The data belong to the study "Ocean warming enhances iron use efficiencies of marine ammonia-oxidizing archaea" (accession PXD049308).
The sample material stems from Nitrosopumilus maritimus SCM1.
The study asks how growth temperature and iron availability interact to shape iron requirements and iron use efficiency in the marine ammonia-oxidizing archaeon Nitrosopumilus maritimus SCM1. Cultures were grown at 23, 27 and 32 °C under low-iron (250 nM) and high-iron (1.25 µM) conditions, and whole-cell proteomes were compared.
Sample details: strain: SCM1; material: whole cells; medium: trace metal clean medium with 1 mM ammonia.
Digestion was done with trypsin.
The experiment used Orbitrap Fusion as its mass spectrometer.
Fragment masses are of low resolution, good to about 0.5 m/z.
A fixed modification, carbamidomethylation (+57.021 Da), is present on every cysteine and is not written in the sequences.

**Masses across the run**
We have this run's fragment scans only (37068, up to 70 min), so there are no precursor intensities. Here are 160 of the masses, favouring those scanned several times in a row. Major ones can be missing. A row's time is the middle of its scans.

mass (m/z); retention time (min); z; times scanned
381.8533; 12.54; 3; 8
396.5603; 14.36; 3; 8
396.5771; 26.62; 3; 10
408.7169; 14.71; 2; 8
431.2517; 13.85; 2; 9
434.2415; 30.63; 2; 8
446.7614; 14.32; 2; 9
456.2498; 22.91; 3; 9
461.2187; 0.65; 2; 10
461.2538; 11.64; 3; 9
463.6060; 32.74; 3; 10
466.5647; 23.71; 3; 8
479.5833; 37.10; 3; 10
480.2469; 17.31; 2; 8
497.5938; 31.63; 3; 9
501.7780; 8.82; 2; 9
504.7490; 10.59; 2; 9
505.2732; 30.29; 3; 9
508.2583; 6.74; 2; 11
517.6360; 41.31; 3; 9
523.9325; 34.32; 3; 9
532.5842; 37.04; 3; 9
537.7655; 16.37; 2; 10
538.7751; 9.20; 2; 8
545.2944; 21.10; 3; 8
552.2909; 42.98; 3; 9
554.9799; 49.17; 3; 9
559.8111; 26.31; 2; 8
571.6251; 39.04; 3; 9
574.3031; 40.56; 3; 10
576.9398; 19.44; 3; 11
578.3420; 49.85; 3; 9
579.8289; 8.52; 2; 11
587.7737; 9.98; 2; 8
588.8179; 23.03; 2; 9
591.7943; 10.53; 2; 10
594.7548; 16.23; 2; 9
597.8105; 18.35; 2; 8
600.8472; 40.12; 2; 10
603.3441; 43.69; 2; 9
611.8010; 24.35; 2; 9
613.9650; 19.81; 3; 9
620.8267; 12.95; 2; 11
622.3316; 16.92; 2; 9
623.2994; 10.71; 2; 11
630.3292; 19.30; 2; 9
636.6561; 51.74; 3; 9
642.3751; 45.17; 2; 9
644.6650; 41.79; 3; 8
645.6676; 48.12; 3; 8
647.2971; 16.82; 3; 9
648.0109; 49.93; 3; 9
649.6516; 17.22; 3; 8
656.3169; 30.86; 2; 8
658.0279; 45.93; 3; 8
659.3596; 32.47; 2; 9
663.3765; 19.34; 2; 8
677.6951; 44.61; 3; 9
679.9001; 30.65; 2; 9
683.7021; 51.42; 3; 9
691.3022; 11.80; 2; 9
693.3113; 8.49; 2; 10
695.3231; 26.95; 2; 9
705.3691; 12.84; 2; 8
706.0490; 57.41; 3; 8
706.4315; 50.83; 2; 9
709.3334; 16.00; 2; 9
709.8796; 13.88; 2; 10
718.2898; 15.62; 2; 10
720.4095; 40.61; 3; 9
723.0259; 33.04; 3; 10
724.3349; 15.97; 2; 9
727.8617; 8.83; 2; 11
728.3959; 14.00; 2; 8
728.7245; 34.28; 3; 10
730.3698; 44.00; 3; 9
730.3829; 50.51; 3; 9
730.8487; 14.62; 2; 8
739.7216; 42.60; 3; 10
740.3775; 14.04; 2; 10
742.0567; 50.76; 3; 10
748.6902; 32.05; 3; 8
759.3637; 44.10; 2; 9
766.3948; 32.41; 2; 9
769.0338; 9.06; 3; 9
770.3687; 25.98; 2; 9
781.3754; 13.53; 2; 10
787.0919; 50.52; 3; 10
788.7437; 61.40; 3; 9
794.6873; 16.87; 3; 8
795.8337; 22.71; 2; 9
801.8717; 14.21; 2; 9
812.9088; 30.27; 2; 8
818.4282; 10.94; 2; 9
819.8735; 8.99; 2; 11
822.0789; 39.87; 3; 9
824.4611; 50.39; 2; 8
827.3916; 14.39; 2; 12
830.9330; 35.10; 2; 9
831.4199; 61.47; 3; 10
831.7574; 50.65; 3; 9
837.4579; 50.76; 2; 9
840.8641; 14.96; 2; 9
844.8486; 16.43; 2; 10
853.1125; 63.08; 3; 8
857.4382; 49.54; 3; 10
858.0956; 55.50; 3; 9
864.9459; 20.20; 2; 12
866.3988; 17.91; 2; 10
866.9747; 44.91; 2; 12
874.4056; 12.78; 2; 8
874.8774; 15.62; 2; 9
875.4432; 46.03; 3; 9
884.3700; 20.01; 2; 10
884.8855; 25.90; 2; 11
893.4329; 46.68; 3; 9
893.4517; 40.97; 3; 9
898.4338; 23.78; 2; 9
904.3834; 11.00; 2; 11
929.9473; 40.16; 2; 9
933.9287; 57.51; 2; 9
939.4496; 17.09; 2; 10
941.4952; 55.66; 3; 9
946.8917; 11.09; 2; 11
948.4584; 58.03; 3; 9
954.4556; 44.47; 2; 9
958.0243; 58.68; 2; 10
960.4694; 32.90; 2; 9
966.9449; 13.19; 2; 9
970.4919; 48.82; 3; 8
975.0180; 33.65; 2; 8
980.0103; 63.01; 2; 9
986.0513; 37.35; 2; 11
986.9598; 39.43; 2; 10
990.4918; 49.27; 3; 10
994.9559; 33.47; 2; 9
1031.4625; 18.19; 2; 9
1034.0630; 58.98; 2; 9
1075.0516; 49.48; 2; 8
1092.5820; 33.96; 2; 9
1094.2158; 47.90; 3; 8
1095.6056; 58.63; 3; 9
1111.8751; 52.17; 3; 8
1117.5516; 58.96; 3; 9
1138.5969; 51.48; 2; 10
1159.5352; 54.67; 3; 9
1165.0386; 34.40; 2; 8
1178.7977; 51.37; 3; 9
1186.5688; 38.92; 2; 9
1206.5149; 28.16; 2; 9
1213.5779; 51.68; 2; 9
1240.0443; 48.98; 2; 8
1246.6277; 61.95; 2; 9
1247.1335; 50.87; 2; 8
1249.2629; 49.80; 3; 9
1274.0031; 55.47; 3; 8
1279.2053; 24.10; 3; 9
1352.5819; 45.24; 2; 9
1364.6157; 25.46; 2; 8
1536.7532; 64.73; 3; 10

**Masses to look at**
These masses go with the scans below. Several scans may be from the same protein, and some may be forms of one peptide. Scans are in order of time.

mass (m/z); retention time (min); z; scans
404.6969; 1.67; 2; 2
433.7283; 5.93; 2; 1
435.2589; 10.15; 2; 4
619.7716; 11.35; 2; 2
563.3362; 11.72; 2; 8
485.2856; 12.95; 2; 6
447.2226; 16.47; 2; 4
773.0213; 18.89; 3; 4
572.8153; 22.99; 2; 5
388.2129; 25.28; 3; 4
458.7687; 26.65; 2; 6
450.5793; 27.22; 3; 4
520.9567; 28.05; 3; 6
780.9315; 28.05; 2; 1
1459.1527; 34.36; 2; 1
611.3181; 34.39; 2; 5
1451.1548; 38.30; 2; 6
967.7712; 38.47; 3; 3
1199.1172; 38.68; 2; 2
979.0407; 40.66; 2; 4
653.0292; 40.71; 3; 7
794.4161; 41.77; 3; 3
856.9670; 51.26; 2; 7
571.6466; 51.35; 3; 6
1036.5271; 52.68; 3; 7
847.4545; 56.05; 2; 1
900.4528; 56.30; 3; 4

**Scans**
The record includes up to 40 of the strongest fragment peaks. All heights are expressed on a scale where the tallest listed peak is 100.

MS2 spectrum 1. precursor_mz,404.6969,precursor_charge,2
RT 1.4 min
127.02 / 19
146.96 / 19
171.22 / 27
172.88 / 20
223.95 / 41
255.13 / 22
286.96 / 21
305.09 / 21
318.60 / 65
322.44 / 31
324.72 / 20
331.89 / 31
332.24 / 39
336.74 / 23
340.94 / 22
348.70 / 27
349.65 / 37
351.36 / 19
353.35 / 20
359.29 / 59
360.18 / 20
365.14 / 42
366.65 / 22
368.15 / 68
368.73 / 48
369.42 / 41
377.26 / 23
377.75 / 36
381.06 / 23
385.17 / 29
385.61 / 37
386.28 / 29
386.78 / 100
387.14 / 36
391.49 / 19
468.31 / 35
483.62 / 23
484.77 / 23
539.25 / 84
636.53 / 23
Leading candidate: DGPAYTGK
Confidence in the match: very high, 99%
Other possibilities: none
Matched peaks:
  146.96 y1
  305.09 y3
  468.31 y4
  539.25 y5
  636.53 y6
  172.88 b2

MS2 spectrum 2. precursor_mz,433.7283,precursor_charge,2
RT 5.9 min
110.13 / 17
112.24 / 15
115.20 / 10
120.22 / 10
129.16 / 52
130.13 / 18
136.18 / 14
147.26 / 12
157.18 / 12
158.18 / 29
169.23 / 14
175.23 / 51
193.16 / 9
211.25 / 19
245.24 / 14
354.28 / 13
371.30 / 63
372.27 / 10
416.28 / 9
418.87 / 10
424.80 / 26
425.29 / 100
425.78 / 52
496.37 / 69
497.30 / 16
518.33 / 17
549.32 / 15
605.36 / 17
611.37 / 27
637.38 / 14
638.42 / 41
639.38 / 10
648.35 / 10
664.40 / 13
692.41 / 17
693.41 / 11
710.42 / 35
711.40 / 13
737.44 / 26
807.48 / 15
Leading candidate: RVDFSSR
Confidence in the match: very high, 99%
Other possibilities: none
Matched peaks:
  175.23 y1
  496.37 y4
  611.37 y5
  710.42 y6
  371.30 b3
  518.33 b4
  605.36 b5
  692.41 b6
  157.18 y1-H2O
  158.18 y1-NH3
  245.24 y2-NH3
  354.28 b3-NH3
  129.16 a1
  664.40 a6
  424.80 prec-H2O 2+
  120.22 immonium F
  372.27 b3 M+1
  497.30 y4 M+1
  711.40 y6 M+1

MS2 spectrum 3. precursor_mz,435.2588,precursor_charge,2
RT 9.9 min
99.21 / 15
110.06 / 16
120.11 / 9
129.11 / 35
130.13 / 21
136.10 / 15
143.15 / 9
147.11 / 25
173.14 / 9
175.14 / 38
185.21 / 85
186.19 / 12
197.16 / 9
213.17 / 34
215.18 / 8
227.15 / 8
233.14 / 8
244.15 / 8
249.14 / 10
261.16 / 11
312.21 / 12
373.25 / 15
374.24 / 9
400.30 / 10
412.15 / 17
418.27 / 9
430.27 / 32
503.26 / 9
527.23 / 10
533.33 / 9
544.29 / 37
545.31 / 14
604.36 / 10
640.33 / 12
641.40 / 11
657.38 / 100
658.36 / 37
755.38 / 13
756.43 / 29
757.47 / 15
Leading candidate: LVINGPEK
Confidence in the match: very high, 99%
Other possibilities: none
Matched peaks:
  147.11 y1
  373.25 y3
  430.27 y4
  544.29 y5
  657.38 y6
  756.43 y7
  213.17 b2
  129.11 y1-H2O
  527.23 y5-NH3
  640.33 y6-NH3
  185.21 a2
  545.31 y5 M+1
  658.36 y6 M+1
  757.47 y7 M+1

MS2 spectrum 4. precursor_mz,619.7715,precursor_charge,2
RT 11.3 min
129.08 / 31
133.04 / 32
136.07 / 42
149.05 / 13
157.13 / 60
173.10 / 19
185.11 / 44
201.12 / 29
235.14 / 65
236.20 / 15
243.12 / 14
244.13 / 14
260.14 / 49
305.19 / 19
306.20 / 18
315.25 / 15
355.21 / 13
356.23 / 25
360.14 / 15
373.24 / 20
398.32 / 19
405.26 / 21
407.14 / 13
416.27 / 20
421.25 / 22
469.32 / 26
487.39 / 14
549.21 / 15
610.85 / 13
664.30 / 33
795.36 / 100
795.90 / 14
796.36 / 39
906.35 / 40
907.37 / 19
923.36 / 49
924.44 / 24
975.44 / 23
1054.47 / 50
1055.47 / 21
Leading candidate: ALMQMDQNCK
Confidence in the match: very high, 99%
Other possibilities: none
Matched peaks:
  421.25 y3
  549.21 y4
  664.30 y5
  795.36 y6
  398.32 y6 2+
  923.36 y7
  1054.47 y8
  185.11 b2
  129.08 y1-H2O
  906.35 y7-NH3
  157.13 a2
  416.27 a4
  610.85 prec-H2O 2+
  907.37 y7-NH3 M+1
  924.44 y7 M+1
  1055.47 y8 M+1

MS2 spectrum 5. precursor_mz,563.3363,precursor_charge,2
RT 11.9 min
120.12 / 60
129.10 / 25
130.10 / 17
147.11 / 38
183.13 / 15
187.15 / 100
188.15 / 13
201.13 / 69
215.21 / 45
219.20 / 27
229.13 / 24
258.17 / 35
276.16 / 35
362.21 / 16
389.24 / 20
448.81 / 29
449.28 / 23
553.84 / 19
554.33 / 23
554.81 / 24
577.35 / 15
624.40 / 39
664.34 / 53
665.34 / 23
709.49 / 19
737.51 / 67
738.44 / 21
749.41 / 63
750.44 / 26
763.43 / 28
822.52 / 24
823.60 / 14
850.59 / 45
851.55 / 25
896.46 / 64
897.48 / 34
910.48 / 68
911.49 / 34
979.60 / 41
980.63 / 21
Leading candidate: RIPEQIIEK
Confidence in the match: very high, 99%
Other possibilities: none
Matched peaks:
  147.11 y1
  276.16 y2
  389.24 y3
  624.40 b5
  737.51 b6
  850.59 b7
  979.60 b8
  258.17 y2-H2O
  709.49 a6
  822.52 a7
  129.10 y1-H2O or a1
  554.33 prec-H2O 2+
  738.44 b6 M+1
  851.55 b7 M+1
  980.63 b8 M+1

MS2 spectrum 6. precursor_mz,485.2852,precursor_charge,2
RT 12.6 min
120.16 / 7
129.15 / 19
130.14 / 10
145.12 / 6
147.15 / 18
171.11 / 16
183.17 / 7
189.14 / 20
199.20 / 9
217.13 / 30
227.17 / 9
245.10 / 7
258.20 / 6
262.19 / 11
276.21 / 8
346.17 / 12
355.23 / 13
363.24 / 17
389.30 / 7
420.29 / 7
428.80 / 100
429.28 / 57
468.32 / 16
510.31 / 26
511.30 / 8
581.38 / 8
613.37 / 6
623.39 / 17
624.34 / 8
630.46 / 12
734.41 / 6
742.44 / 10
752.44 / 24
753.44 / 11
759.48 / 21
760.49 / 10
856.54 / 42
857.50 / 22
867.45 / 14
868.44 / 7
Compared with scan 5, this peptide measures about 156.10 Da lighter. Shared peaks include scan 5's y1, y2 and y3. Moved by the same mass: that scan's b5 to 468.32 (b4 here), b6 to 581.38 (b5 here).
Leading candidate: IPEQIIEK
Confidence in the match: very high, 99%
Other possibilities: none
Matched peaks:
  147.15 y1
  276.21 y2
  389.30 y3
  630.46 y5
  759.48 y6
  856.54 y7
  428.80 y7 2+
  468.32 b4
  581.38 b5
  129.15 y1-H2O
  258.20 y2-H2O
  613.37 y5-NH3
  742.44 y6-NH3
  183.17 a2
  760.49 y6 M+1
  857.50 y7 M+1

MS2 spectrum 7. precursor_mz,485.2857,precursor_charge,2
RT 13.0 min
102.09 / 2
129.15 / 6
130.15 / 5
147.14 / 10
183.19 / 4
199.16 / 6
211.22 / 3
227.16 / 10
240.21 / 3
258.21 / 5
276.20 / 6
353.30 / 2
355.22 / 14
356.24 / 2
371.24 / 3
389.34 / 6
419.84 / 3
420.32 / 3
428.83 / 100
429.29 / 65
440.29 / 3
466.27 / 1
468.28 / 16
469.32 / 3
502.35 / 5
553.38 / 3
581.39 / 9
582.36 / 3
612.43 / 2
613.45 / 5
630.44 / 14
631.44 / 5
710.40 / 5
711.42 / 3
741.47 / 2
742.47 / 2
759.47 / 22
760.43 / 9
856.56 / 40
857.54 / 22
Same precursor as scan 6 and at about the same time. The peaks in common include that scan's b5, y1, y2, y3, y5, y6, y7 and y7 2+.
Leading candidate: IPEQIIEK
Confidence in the match: very high, 99%
Other possibilities: none
Matched peaks:
  147.14 y1
  276.20 y2
  389.34 y3
  502.35 y4
  630.44 y5
  759.47 y6
  856.56 y7
  428.83 y7 2+
  211.22 b2
  468.28 b4
  581.39 b5
  129.15 y1-H2O
  258.21 y2-H2O
  612.43 y5-H2O
  613.45 y5-NH3
  741.47 y6-H2O
  183.19 a2
  440.29 a4
  553.38 a5
  469.32 b4 M+1
  582.36 b5 M+1
  631.44 y5 M+1
  760.43 y6 M+1
  857.54 y7 M+1

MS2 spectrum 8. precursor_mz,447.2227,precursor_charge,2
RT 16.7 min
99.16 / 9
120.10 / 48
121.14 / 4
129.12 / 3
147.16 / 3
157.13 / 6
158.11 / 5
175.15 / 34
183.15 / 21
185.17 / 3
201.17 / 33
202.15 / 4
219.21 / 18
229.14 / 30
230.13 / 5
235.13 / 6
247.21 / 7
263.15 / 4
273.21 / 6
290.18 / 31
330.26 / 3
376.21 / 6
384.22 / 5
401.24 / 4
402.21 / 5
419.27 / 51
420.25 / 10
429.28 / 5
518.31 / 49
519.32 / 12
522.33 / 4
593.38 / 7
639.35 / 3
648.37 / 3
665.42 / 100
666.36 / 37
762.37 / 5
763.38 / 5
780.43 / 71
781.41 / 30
Leading candidate: LDFVEDR
Confidence in the match: very high, 99%
Other possibilities: none
Matched peaks:
  175.15 y1
  290.18 y2
  419.27 y3
  518.31 y4
  665.42 y5
  780.43 y6
  229.14 b2
  376.21 b3
  157.13 y1-H2O
  273.21 y2-NH3
  401.24 y3-H2O
  402.21 y3-NH3
  648.37 y5-NH3
  762.37 y6-H2O
  763.38 y6-NH3
  201.17 a2
  120.10 immonium F
  420.25 y3 M+1
  519.32 y4 M+1
  666.36 y5 M+1
  781.41 y6 M+1

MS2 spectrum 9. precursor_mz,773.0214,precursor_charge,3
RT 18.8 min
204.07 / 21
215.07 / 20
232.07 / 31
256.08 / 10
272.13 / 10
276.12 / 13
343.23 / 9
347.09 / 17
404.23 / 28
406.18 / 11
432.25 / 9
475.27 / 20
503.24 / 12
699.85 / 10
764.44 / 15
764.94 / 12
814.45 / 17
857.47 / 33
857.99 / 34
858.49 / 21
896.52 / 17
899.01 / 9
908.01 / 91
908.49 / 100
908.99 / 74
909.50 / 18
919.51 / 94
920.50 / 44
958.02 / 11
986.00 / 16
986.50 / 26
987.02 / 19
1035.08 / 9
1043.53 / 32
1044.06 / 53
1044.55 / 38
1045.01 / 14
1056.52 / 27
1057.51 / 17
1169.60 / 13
Leading candidate: ACDGVTSVETQLHPTGEECVK
Confidence in the match: very high, 99%
Other possibilities: none
Matched peaks:
  406.18 y3
  919.51 y8
  1056.52 y9
  1169.60 y10
  764.44 y13 2+
  857.47 y15 2+
  908.01 y16 2+
  986.00 y18 2+
  1043.53 y19 2+
  232.07 b2
  347.09 b3
  404.23 b4
  503.24 b5
  899.01 y16-H2O 2+
  475.27 a5
  204.07 a2 or y3 2+
  699.85 b13 2+ or y12 2+
  920.50 y8 M+1
  1057.51 y9 M+1

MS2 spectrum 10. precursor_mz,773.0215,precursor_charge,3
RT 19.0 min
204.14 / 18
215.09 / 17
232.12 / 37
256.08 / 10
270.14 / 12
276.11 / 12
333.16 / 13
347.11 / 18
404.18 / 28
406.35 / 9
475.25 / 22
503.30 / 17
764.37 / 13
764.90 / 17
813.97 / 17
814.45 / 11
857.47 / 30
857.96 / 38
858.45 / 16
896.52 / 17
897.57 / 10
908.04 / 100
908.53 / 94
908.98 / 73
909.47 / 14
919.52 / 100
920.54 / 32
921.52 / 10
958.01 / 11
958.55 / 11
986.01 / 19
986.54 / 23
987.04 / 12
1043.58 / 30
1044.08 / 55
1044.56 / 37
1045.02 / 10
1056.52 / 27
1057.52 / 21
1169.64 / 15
The same precursor as scan 9 and at about the same time. The peaks in common include that scan's y3, y9, y10, y13 2+, y15 2+, y16 2+, y18 2+ and y19 2+.
Leading candidate: ACDGVTSVETQLHPTGEECVK
Confidence in the match: very high, 99%
Other possibilities: none
Matched peaks:
  406.35 y3
  1056.52 y9
  1169.64 y10
  764.37 y13 2+
  813.97 y14 2+
  857.47 y15 2+
  908.04 y16 2+
  986.01 y18 2+
  1043.58 y19 2+
  232.12 b2
  347.11 b3
  404.18 b4
  503.30 b5
  204.14 a2
  475.25 a5
  919.52 y8 or b9
  1057.52 y9 M+1

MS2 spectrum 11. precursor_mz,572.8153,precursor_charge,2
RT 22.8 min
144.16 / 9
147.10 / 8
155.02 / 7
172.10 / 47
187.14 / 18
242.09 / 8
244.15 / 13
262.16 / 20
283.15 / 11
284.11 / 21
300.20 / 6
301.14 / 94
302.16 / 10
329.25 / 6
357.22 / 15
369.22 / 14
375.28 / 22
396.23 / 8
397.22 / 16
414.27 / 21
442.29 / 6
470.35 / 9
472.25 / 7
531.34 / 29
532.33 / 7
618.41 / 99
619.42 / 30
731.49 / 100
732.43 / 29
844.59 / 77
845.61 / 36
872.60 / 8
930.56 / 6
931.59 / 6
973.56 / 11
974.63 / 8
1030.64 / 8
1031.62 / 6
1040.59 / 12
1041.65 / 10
Leading candidate: NGELISGVIDK
Confidence in the match: very high, 99%
Other possibilities: none
Matched peaks:
  147.10 y1
  262.16 y2
  375.28 y3
  531.34 y5
  618.41 y6
  731.49 y7
  844.59 y8
  973.56 y9
  1030.64 y10
  172.10 b2
  301.14 b3
  414.27 b4
  244.15 y2-H2O
  155.02 b2-NH3
  283.15 b3-H2O
  284.11 b3-NH3
  396.23 b4-H2O
  397.22 b4-NH3
  144.16 a2
  357.22 y3-H2O or y7-H2O 2+
  532.33 y5 M+1
  619.42 y6 M+1
  732.43 y7 M+1
  845.61 y8 M+1
  974.63 y9 M+1
  1031.62 y10 M+1

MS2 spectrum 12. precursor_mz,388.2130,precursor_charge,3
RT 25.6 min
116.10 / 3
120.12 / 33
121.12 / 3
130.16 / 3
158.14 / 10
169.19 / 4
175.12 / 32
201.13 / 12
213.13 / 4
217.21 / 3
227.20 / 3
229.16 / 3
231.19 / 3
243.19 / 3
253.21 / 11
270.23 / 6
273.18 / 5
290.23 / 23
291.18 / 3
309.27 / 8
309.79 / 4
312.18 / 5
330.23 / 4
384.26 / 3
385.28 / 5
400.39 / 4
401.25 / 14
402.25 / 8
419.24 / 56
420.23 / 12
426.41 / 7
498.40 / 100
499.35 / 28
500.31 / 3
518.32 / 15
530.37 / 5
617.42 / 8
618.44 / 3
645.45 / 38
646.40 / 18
Compared with scan 8, this peptide measures about 269.19 Da heavier. Shared peaks include that scan's y1, y2, y3 and y4. Moved by the same mass: scan 8's b2 to 498.40 (b4 here), b3 to 645.45 (b5 here).
Leading candidate: IRLDFVEDR
Confidence in the match: very high, 99%
Other possibilities: none
Matched peaks:
  175.12 y1
  290.23 y2
  419.24 y3
  518.32 y4
  270.23 b2
  498.40 b4
  645.45 b5
  158.14 y1-NH3
  273.18 y2-NH3
  401.25 y3-H2O
  253.21 b2-NH3
  120.12 immonium F
  420.23 y3 M+1
  499.35 b4 M+1
  646.40 b5 M+1

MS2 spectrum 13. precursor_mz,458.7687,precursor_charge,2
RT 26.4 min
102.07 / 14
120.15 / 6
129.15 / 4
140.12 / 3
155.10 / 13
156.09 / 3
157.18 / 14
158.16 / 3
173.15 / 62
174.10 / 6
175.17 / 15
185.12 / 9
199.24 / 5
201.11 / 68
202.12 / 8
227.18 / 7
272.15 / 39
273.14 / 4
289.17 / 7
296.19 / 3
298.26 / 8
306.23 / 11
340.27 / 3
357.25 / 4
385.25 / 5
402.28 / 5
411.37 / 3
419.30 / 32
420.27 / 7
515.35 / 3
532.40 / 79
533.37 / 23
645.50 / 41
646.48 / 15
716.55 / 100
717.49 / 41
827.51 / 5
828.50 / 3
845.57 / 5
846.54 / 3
Leading candidate: AEAILLMR
Confidence in the match: very high, 99%
Other possibilities: none
Matched peaks:
  175.17 y1
  306.23 y2
  419.30 y3
  532.40 y4
  645.50 y5
  716.55 y6
  845.57 y7
  201.11 b2
  272.15 b3
  385.25 b4
  157.18 y1-H2O
  289.17 y2-NH3
  402.28 y3-NH3
  515.35 y4-NH3
  827.51 y7-H2O
  173.15 a2
  357.25 a4
  420.27 y3 M+1
  533.37 y4 M+1
  646.48 y5 M+1
  717.49 y6 M+1
  846.54 y7 M+1

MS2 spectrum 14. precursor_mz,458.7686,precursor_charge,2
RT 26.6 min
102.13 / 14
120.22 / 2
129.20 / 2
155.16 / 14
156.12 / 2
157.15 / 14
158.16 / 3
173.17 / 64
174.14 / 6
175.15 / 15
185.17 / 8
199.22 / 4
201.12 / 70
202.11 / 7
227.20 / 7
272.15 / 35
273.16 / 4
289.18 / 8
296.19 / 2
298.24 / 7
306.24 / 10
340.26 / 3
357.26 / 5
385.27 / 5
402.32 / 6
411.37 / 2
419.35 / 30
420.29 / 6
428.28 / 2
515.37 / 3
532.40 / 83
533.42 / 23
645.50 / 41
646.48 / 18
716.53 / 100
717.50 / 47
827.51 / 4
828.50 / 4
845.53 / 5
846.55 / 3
The same precursor as scan 13 and at about the same time. Shared peaks include that scan's b4, y1, y2, y3, y4, y5, y6 and y7.
Leading candidate: AEAILLMR
Confidence in the match: very high, 99%
Other possibilities: none
Matched peaks:
  175.15 y1
  306.24 y2
  419.35 y3
  532.40 y4
  645.50 y5
  716.53 y6
  845.53 y7
  201.12 b2
  272.15 b3
  385.27 b4
  157.15 y1-H2O
  289.18 y2-NH3
  402.32 y3-NH3
  515.37 y4-NH3
  827.51 y7-H2O
  173.17 a2
  357.26 a4
  420.29 y3 M+1
  533.42 y4 M+1
  646.48 y5 M+1
  717.50 y6 M+1
  846.55 y7 M+1

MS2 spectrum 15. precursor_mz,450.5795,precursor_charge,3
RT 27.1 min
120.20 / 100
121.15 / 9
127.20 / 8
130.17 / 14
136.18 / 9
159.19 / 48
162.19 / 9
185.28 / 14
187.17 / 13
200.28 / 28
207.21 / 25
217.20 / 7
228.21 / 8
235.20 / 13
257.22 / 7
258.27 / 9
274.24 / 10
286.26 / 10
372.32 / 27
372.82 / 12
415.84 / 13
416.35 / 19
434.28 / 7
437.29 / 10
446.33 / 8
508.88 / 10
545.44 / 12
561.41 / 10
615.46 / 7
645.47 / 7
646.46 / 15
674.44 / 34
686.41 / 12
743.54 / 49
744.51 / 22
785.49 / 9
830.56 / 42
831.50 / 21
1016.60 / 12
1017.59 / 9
Leading candidate: FSVWSPTEIRK
Confidence in the match: very high, 99%
Other possibilities: none
Matched peaks:
  416.35 y3
  545.44 y4
  646.46 y5
  743.54 y6
  372.32 y6 2+
  830.56 y7
  415.84 y7 2+
  1016.60 y8
  508.88 y8 2+
  235.20 b2
  130.17 y1-NH3
  286.26 y2-NH3
  217.20 b2-H2O
  686.41 b6-H2O
  207.21 a2
  120.20 immonium F
  159.19 immonium W
  744.51 y6 M+1
  831.50 y7 M+1
  1017.59 y8 M+1

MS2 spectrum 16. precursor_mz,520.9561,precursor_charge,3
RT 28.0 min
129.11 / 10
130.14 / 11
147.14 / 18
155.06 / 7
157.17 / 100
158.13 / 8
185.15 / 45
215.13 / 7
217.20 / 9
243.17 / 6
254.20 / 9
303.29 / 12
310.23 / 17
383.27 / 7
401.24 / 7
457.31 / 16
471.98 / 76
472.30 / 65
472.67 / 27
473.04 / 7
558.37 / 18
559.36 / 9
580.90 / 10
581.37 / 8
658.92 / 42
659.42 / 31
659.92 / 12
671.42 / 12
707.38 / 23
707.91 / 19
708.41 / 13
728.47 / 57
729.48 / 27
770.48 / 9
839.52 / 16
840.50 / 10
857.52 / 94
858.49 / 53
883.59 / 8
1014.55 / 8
Leading candidate: FPGVNYIVRPDGVK
Confidence in the match: very high, 99%
Other possibilities: none
Matched peaks:
  147.14 y1
  303.29 y3
  671.42 y6
  770.48 y7
  883.59 y8
  580.90 y10 2+
  658.92 y12 2+
  707.38 y13 2+
  471.98 y13 3+
  129.11 y1-H2O
  130.14 y1-NH3
  383.27 b4-H2O
  217.20 a2

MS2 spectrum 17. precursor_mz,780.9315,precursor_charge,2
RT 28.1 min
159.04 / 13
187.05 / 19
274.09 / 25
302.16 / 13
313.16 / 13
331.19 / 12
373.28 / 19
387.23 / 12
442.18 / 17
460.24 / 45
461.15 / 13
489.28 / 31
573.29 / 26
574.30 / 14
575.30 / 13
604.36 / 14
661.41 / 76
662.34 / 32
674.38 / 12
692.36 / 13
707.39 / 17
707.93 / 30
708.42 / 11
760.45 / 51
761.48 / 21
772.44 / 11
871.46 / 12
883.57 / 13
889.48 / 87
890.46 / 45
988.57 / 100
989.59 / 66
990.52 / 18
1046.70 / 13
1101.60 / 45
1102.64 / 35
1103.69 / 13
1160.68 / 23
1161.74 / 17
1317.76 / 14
Leading candidate: FPGVNYIVRPDGVK
Confidence in the match: very high, 99%
Other possibilities: none
Matched peaks:
  883.57 y8
  442.18 y8 2+
  1160.68 y10
  707.39 y13 2+
  302.16 b3
  661.41 b6-NH3
  274.09 a3
  373.28 a4
  1046.70 y9 or b9
  662.34 b6-NH3 M+1
  1161.74 y10 M+1

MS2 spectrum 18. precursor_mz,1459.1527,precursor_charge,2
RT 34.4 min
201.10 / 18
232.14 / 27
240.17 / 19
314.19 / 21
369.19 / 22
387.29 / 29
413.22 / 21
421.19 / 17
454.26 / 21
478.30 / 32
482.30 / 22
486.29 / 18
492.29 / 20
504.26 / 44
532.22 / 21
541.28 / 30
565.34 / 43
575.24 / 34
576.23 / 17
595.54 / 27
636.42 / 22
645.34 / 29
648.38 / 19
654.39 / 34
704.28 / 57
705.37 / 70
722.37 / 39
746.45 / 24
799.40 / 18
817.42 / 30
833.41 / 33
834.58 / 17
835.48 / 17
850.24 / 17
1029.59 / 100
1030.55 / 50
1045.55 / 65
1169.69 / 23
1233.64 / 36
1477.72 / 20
Leading candidate: YSVAEITAPETYDEDGM(ox)PVQGGLMDGR
Confidence in the match: high, 90%
Other possibilities: none
Matched peaks:
  232.14 y2
  478.30 y4
  648.38 y6
  705.37 y7
  833.41 y8
  1029.59 y10
  1233.64 y12
  1477.72 y14
  421.19 b4
  835.48 b8
  532.22 b5-H2O
  645.34 b6-H2O
  746.45 b7-H2O
  817.42 b8-H2O
  834.58 y8 M+1
  1030.55 y10 M+1

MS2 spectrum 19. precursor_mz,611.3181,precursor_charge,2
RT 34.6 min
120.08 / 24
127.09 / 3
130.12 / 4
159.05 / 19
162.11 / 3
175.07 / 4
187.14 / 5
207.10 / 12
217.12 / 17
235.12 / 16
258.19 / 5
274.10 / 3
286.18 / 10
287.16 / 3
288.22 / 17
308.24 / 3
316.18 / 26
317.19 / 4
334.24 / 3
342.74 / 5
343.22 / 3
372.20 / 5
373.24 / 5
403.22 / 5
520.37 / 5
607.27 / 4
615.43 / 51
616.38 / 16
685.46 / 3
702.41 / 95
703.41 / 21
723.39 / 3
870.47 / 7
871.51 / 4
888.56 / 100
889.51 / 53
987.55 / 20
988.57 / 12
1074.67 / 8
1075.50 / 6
Against scan 15, this peptide measures about 128.10 Da lighter. The peaks in common include scan 15's b2. Shifted by that mass, divided by the ion's charge: that scan's y3 to 288.22 (y2 here), y6 to 615.43 (y5 here), y6 2+ to 308.24 (y5 2+ here), y7 to 702.41 (y6 here), y8 to 888.56 (y7 here).
Leading candidate: FSVWSPTEIR
Confidence in the match: very high, 99%
Other possibilities: none
Matched peaks:
  175.07 y1
  288.22 y2
  615.43 y5
  308.24 y5 2+
  702.41 y6
  888.56 y7
  987.55 y8
  1074.67 y9
  235.12 b2
  334.24 b3
  520.37 b4
  607.27 b5
  685.46 y6-NH3
  342.74 y6-H2O 2+
  870.47 y7-H2O
  217.12 b2-H2O
  316.18 b3-H2O
  207.10 a2
  159.05 immonium W
  616.38 y5 M+1
  703.41 y6 M+1
  889.51 y7 M+1
  988.57 y8 M+1
  1075.50 y9 M+1

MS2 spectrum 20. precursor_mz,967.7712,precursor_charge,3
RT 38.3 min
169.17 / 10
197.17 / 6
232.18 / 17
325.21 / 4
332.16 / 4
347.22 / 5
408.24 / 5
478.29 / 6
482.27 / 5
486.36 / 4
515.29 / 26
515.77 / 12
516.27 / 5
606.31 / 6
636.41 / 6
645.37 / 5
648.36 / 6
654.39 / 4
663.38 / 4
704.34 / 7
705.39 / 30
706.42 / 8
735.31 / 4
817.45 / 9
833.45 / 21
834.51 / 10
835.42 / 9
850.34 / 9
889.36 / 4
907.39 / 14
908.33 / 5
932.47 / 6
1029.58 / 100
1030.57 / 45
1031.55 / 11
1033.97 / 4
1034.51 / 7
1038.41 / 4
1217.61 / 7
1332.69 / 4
Relative to scan 18, this peptide measures about 16.00 Da lighter. Recurring here: scan 18's y2, y4, y6, y7, y8 and y10. Moved by the same mass: that scan's y12 to 1217.61.
Leading candidate: YSVAEITAPETYDEDGMPVQGGLMDGR
Confidence in the match: high, 90%
Other possibilities: none
Matched peaks:
  232.18 y2
  347.22 y3
  478.29 y4
  648.36 y6
  705.39 y7
  833.45 y8
  1029.58 y10
  515.29 y10 2+
  1217.61 y12
  1332.69 y13
  1033.97 y19 2+
  663.38 b6
  645.37 b6-H2O
  817.45 b8-H2O
  706.42 y7 M+1
  834.51 y8 M+1
  1030.57 y10 M+1

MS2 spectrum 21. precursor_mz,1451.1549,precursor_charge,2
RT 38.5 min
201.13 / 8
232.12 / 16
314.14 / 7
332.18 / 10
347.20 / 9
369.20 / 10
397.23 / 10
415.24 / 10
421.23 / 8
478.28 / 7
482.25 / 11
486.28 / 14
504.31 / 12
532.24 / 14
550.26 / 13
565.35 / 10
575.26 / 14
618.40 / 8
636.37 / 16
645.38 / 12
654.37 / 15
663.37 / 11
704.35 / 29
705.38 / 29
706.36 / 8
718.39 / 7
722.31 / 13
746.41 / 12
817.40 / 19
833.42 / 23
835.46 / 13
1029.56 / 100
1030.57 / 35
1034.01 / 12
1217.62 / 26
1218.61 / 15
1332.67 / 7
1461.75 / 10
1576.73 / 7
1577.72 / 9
The same neutral mass as scan 20, in a different charge state and at about the same time. The peaks in common include scan 20's y3, y4, y7, y8, y10, y12, y13 and y19 2+.
Leading candidate: YSVAEITAPETYDEDGMPVQGGLMDGR
Confidence in the match: very high, 99%
Other possibilities: none
Matched peaks:
  232.12 y2
  347.20 y3
  478.28 y4
  705.38 y7
  833.42 y8
  1029.56 y10
  1217.62 y12
  1332.67 y13
  1461.75 y14
  1576.73 y15
  1034.01 y19 2+
  421.23 b4
  550.26 b5
  663.37 b6
  835.46 b8
  722.31 y14-H2O 2+
  332.18 b3-H2O
  532.24 b5-H2O
  645.38 b6-H2O
  746.41 b7-H2O
  817.40 b8-H2O
  706.36 y7 M+1
  1030.57 y10 M+1
  1218.61 y12 M+1
  1577.72 y15 M+1

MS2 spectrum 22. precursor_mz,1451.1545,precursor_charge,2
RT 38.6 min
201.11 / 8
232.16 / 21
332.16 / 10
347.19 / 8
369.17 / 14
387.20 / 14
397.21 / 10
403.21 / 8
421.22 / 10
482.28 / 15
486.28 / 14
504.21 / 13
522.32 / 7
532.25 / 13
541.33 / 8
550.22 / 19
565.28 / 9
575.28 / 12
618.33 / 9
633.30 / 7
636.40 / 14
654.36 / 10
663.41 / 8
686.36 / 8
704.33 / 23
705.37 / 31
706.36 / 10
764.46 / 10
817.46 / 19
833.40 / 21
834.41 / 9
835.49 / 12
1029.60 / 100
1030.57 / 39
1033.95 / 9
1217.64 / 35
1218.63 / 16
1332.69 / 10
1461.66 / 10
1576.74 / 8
Same precursor as scan 21 and at about the same time. Recurring here: scan 21's y7, y8, y10, y12, y13, y14, y15 and y19 2+.
Leading candidate: YSVAEITAPETYDEDGMPVQGGLMDGR
Confidence in the match: very high, 99%
Other possibilities: none
Matched peaks:
  232.16 y2
  347.19 y3
  705.37 y7
  833.40 y8
  1029.60 y10
  1217.64 y12
  1332.69 y13
  1461.66 y14
  1576.74 y15
  1033.95 y19 2+
  421.22 b4
  550.22 b5
  663.41 b6
  764.46 b7
  835.49 b8
  332.16 b3-H2O
  403.21 b4-H2O
  532.25 b5-H2O
  817.46 b8-H2O
  522.32 a5
  706.36 y7 M+1
  834.41 y8 M+1
  1030.57 y10 M+1
  1218.63 y12 M+1

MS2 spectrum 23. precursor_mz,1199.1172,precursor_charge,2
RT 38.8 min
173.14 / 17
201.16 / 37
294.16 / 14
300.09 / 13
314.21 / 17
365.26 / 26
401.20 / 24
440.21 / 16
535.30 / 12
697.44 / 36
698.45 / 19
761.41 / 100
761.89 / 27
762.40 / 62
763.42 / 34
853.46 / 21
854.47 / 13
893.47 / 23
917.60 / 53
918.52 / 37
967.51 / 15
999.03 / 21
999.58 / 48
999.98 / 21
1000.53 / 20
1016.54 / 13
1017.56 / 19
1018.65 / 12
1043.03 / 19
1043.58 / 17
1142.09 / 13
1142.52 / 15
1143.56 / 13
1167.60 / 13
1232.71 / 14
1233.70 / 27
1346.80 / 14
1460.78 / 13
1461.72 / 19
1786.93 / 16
Leading candidate: TVISPDPNLDLSEVGVPEAVAM(ox)K
Confidence in the match: very high, 99%
Other possibilities: none
Matched peaks:
  294.16 y2
  365.26 y3
  535.30 y5
  761.41 y7
  917.60 y9
  1016.54 y10
  1232.71 y12
  1460.78 y14
  999.03 y19 2+
  201.16 b2
  314.21 b3
  401.20 b4
  173.14 a2
  918.52 y9 M+1

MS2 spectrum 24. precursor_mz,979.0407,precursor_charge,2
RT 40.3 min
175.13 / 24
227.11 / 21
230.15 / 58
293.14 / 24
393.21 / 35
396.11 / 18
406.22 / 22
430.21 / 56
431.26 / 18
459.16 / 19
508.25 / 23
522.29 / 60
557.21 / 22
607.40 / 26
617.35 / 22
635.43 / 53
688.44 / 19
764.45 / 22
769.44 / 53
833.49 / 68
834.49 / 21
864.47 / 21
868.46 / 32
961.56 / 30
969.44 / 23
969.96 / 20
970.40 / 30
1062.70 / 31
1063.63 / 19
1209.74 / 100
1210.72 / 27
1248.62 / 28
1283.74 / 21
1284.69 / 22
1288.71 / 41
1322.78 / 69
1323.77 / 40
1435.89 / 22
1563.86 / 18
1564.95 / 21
Leading candidate: TQYELIFTKPTIFVEK
Confidence in the match: very high, 99%
Other possibilities: none
Matched peaks:
  635.43 y5
  833.49 y7
  961.56 y8
  1062.70 y9
  1209.74 y10
  1322.78 y11
  1435.89 y12
  1564.95 y13
  864.47 y14 2+
  230.15 b2
  393.21 b3
  617.35 b5-H2O
  607.40 a5
  522.29 y4 or b4
  970.40 prec-H2O 2+
  834.49 y7 M+1
  1063.63 y9 M+1
  1210.72 y10 M+1
  1323.77 y11 M+1

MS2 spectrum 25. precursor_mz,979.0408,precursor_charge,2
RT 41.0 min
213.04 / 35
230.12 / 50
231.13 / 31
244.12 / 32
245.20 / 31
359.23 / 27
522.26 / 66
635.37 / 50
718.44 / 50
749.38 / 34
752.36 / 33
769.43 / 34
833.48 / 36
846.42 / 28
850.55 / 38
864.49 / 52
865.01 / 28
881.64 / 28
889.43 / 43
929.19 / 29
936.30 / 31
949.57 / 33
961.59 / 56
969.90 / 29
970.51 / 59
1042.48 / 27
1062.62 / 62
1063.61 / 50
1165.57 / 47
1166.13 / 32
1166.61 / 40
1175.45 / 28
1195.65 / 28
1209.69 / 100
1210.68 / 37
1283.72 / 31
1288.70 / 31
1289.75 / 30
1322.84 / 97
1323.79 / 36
The same precursor as scan 24. The peaks in common include that scan's b2, y5, y7, y8, y9, y10, y11 and y14 2+.
Leading candidate: TQYELIFTKPTIFVEK
Confidence in the match: very high, 99%
Other possibilities: none
Matched peaks:
  635.37 y5
  833.48 y7
  961.59 y8
  1062.62 y9
  1209.69 y10
  1322.84 y11
  864.49 y14 2+
  230.12 b2
  522.26 y4 or b4
  969.90 prec-H2O 2+
  1063.61 y9 M+1
  1210.68 y10 M+1
  1323.79 y11 M+1

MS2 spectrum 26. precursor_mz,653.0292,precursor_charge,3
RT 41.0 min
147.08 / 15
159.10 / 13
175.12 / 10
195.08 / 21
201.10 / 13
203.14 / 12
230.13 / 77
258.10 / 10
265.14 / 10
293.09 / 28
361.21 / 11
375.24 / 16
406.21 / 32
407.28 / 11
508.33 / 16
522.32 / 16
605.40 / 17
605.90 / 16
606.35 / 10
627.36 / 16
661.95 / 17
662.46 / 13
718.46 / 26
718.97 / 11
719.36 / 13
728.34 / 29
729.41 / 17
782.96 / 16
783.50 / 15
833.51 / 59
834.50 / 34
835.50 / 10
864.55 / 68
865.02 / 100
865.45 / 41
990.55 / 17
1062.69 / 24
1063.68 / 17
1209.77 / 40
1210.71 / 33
Same neutral mass as scan 24, in a different charge state. The peaks in common include scan 24's b2, y7, y9, y10 and y14 2+.
Leading candidate: TQYELIFTKPTIFVEK
Confidence in the match: very high, 99%
Other possibilities: none
Matched peaks:
  147.08 y1
  375.24 y3
  522.32 y4
  833.51 y7
  1062.69 y9
  1209.77 y10
  605.40 y10 2+
  864.55 y14 2+
  230.13 b2
  258.10 y2-H2O
  661.95 y11 2+ or b11 2+
  782.96 y13 2+ or b13-H2O 2+
  834.50 y7 M+1
  1063.68 y9 M+1
  1210.71 y10 M+1

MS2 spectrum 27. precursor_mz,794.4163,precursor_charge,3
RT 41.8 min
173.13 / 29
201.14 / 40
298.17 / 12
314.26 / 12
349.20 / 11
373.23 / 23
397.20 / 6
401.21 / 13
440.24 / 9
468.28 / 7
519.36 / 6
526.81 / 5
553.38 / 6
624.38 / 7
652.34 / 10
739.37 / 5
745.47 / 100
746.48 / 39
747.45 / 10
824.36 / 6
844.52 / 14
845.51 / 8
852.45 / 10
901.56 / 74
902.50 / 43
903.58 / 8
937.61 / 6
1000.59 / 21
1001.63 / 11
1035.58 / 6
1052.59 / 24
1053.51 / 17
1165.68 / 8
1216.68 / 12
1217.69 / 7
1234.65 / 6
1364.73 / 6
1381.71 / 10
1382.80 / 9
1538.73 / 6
Compared with scan 23, this peptide measures about 15.99 Da lighter. Shared peaks include scan 23's b2, b3 and b4. Shifted by that mass: scan 23's y3 to 349.20, y5 to 519.36, y7 to 745.47, y9 to 901.56, y10 to 1000.59.
Leading candidate: TVISPDPNLDLSEVGVPEAVAMK
Confidence in the match: very high, 99%
Other possibilities: none
Matched peaks:
  349.20 y3
  519.36 y5
  745.47 y7
  844.52 y8
  901.56 y9
  1000.59 y10
  1216.68 y12
  201.14 b2
  314.26 b3
  401.21 b4
  824.36 b8
  937.61 b9
  1052.59 b10
  526.81 b10 2+
  1165.68 b11
  1381.71 b13
  1035.58 b10-NH3
  1234.65 b12-H2O
  1364.73 b13-NH3
  173.13 a2
  373.23 y7 2+ or a4
  746.48 y7 M+1
  845.51 y8 M+1
  902.50 y9 M+1
  1001.63 y10 M+1
  1053.51 b10 M+1
  1217.69 y12 M+1
  1382.80 b13 M+1

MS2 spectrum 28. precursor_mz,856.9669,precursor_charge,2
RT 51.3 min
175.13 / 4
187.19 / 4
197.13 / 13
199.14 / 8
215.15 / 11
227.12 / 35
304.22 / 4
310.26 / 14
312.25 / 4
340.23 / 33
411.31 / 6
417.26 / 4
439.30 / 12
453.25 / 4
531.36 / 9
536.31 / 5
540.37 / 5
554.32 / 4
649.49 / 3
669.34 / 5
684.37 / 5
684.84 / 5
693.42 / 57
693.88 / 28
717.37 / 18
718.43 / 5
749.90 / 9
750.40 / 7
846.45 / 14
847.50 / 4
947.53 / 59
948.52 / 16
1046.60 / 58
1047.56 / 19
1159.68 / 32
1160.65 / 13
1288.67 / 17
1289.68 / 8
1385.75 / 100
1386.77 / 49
Leading candidate: LTIPEIVTEWNIER
Confidence in the match: very high, 99%
Other possibilities: none
Matched peaks:
  175.13 y1
  304.22 y2
  417.26 y3
  531.36 y4
  717.37 y5
  846.45 y6
  947.53 y7
  1046.60 y8
  1159.68 y9
  1288.67 y10
  1385.75 y11
  693.42 y11 2+
  749.90 y12 2+
  215.15 b2
  554.32 b5
  684.37 y11-H2O 2+
  197.13 b2-H2O
  310.26 b3-H2O
  536.31 b5-H2O
  649.49 b6-H2O
  187.19 a2
  718.43 y5 M+1
  847.50 y6 M+1
  948.52 y7 M+1
  1047.56 y8 M+1
  1160.65 y9 M+1
  1289.68 y10 M+1
  1386.77 y11 M+1

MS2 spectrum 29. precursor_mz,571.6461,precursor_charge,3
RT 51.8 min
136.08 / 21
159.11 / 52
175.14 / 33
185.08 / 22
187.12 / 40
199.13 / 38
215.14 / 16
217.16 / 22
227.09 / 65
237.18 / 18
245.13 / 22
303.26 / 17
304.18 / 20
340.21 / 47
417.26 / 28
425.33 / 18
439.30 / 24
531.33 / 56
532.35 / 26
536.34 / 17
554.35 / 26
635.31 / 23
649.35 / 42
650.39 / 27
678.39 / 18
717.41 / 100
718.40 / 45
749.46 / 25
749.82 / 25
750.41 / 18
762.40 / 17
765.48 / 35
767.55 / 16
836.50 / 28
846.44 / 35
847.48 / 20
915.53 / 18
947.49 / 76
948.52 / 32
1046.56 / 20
Same neutral mass as scan 28, in a different charge state. Recurring here: scan 28's y2, y3, y4, y5, y6, y7, y8 and y12 2+.
Leading candidate: LTIPEIVTEWNIER
Confidence in the match: very high, 99%
Other possibilities: none
Matched peaks:
  175.14 y1
  304.18 y2
  417.26 y3
  531.33 y4
  717.41 y5
  846.44 y6
  947.49 y7
  1046.56 y8
  749.82 y12 2+
  215.14 b2
  425.33 b4
  554.35 b5
  536.34 b5-H2O
  187.12 a2
  159.11 immonium W
  532.35 y4 M+1
  718.40 y5 M+1
  847.48 y6 M+1
  948.52 y7 M+1

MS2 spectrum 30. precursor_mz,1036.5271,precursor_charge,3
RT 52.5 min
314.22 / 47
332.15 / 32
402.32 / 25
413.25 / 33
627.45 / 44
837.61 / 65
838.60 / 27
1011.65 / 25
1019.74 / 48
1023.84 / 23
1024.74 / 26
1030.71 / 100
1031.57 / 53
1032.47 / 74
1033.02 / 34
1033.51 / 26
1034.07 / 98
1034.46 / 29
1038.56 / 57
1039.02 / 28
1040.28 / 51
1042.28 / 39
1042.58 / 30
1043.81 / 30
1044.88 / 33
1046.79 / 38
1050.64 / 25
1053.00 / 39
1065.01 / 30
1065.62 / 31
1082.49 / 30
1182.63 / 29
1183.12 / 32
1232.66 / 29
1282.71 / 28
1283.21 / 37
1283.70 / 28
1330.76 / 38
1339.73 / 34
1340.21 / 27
Leading candidate: DDTVLTVQEFSNLAMLGGYTDPLPKPGTK
Confidence in the match: high, 90%
Other possibilities: none
Matched peaks:
  402.32 y4
  627.45 y6
  837.61 y8
  1330.76 y13
  1182.63 y22 2+
  1282.71 y24 2+
  332.15 b3
  413.25 b4-H2O
  314.22 y6 2+ or b3-H2O
  1030.71 prec-H2O 3+
  838.60 y8 M+1

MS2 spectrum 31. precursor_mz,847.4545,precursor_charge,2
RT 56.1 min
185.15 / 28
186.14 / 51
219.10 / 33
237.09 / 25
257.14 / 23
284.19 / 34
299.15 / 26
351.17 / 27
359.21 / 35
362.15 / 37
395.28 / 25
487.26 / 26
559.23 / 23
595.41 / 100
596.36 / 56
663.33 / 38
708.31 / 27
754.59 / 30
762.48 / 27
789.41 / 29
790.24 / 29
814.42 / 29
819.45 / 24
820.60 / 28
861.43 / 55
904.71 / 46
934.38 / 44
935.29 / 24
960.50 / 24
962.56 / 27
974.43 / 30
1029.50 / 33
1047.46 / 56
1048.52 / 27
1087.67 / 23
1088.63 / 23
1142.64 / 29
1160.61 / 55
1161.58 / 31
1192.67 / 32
Leading candidate: STIAETLEIGYLVER
Confidence in the match: low, 60%
Other possibilities: none
Matched peaks:
  1192.67 y10
  960.50 y8-H2O
  284.19 b3-H2O
  1160.61 b11-H2O
  1161.58 b11-H2O M+1

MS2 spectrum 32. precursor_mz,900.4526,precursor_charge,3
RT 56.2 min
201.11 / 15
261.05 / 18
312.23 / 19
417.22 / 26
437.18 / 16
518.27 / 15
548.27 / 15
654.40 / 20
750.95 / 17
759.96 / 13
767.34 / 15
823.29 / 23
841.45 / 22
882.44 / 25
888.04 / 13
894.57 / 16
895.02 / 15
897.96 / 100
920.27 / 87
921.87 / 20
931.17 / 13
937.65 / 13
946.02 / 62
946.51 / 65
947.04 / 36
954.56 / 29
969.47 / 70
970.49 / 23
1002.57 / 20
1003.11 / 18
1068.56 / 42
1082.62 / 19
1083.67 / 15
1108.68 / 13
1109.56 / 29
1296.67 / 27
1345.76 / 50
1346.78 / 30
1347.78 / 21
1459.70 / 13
Leading candidate: KQQILDDIQGTYDIVSDLTDQYK
Confidence in the match: very high, 99%
Other possibilities: none
Matched peaks:
  654.40 y5
  767.34 y6
  882.44 y7
  969.47 y8
  1068.56 y9
  1296.67 y11
  1459.70 y12
  841.45 b7
  954.56 b8
  1082.62 b9
  759.96 b13 2+
  750.95 b13-H2O 2+
  894.57 prec-H2O 3+
  970.49 y8 M+1
  1083.67 b9 M+1

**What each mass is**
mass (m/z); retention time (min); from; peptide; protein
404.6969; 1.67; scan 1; DGPAYTGK; rpo1C
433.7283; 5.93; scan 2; RVDFSSR; rpo1C
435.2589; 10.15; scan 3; LVINGPEK; rpo1C
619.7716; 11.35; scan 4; ALMQMDQNCK; Uncharacterized protein (A9A4H9)
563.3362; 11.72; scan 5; RIPEQIIEK; rpo1C
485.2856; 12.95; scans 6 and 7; IPEQIIEK; rpo1C
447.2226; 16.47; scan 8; LDFVEDR; rpo1C
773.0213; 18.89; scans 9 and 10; ACDGVTSVETQLHPTGEECVK; Uncharacterized protein (A9A4H9)
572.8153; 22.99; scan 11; NGELISGVIDK; rpo1C
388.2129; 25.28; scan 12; IRLDFVEDR; rpo1C
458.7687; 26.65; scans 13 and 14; AEAILLMR; rpo1C
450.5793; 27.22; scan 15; FSVWSPTEIRK; rpo1C
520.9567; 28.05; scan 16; FPGVNYIVRPDGVK; rpo1C
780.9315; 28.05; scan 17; FPGVNYIVRPDGVK; rpo1C
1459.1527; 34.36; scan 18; YSVAEITAPETYDEDGM(ox)PVQGGLMDGR; rpo1C
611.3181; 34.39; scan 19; FSVWSPTEIR; rpo1C
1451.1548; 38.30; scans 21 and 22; YSVAEITAPETYDEDGMPVQGGLMDGR; rpo1C
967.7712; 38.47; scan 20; YSVAEITAPETYDEDGMPVQGGLMDGR; rpo1C
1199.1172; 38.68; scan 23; TVISPDPNLDLSEVGVPEAVAM(ox)K; rpo1C
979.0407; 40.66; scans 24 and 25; TQYELIFTKPTIFVEK; rpo1C
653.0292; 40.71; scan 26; TQYELIFTKPTIFVEK; rpo1C
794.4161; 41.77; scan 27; TVISPDPNLDLSEVGVPEAVAMK; rpo1C
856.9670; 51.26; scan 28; LTIPEIVTEWNIER; rpo1C
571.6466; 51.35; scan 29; LTIPEIVTEWNIER; rpo1C
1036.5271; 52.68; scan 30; DDTVLTVQEFSNLAMLGGYTDPLPKPGTK; rpo1C
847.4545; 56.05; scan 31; STIAETLEIGYLVER (uncertain); rpo1C, if the peptide is right
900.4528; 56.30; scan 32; KQQILDDIQGTYDIVSDLTDQYK; rpo1C

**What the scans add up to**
- Scans 1, 2, 3, 5, 6, 7, 8, 11, 12, 13, 14, 15, 16, 17, 18, 19, 20, 21, 22, 23, 24, 25, 26, 27, 28, 29, 30 and 32: 18 peptides of Multifunctional fusion protein (rpo1C, A9A460). These scans cover residues 14-51, 134-142, 155-170, 320-363, 367-397, 477-484, 515-543, 546-553, 587-597 and 655-677 of its 1263 residues. Scan 31 may belong here too.
- Scans 4, 9 and 10: 2 peptides of Uncharacterized protein (Nmar_1061, A9A4H9). These scans cover residues 193-213 and 241-250 of its 276 residues.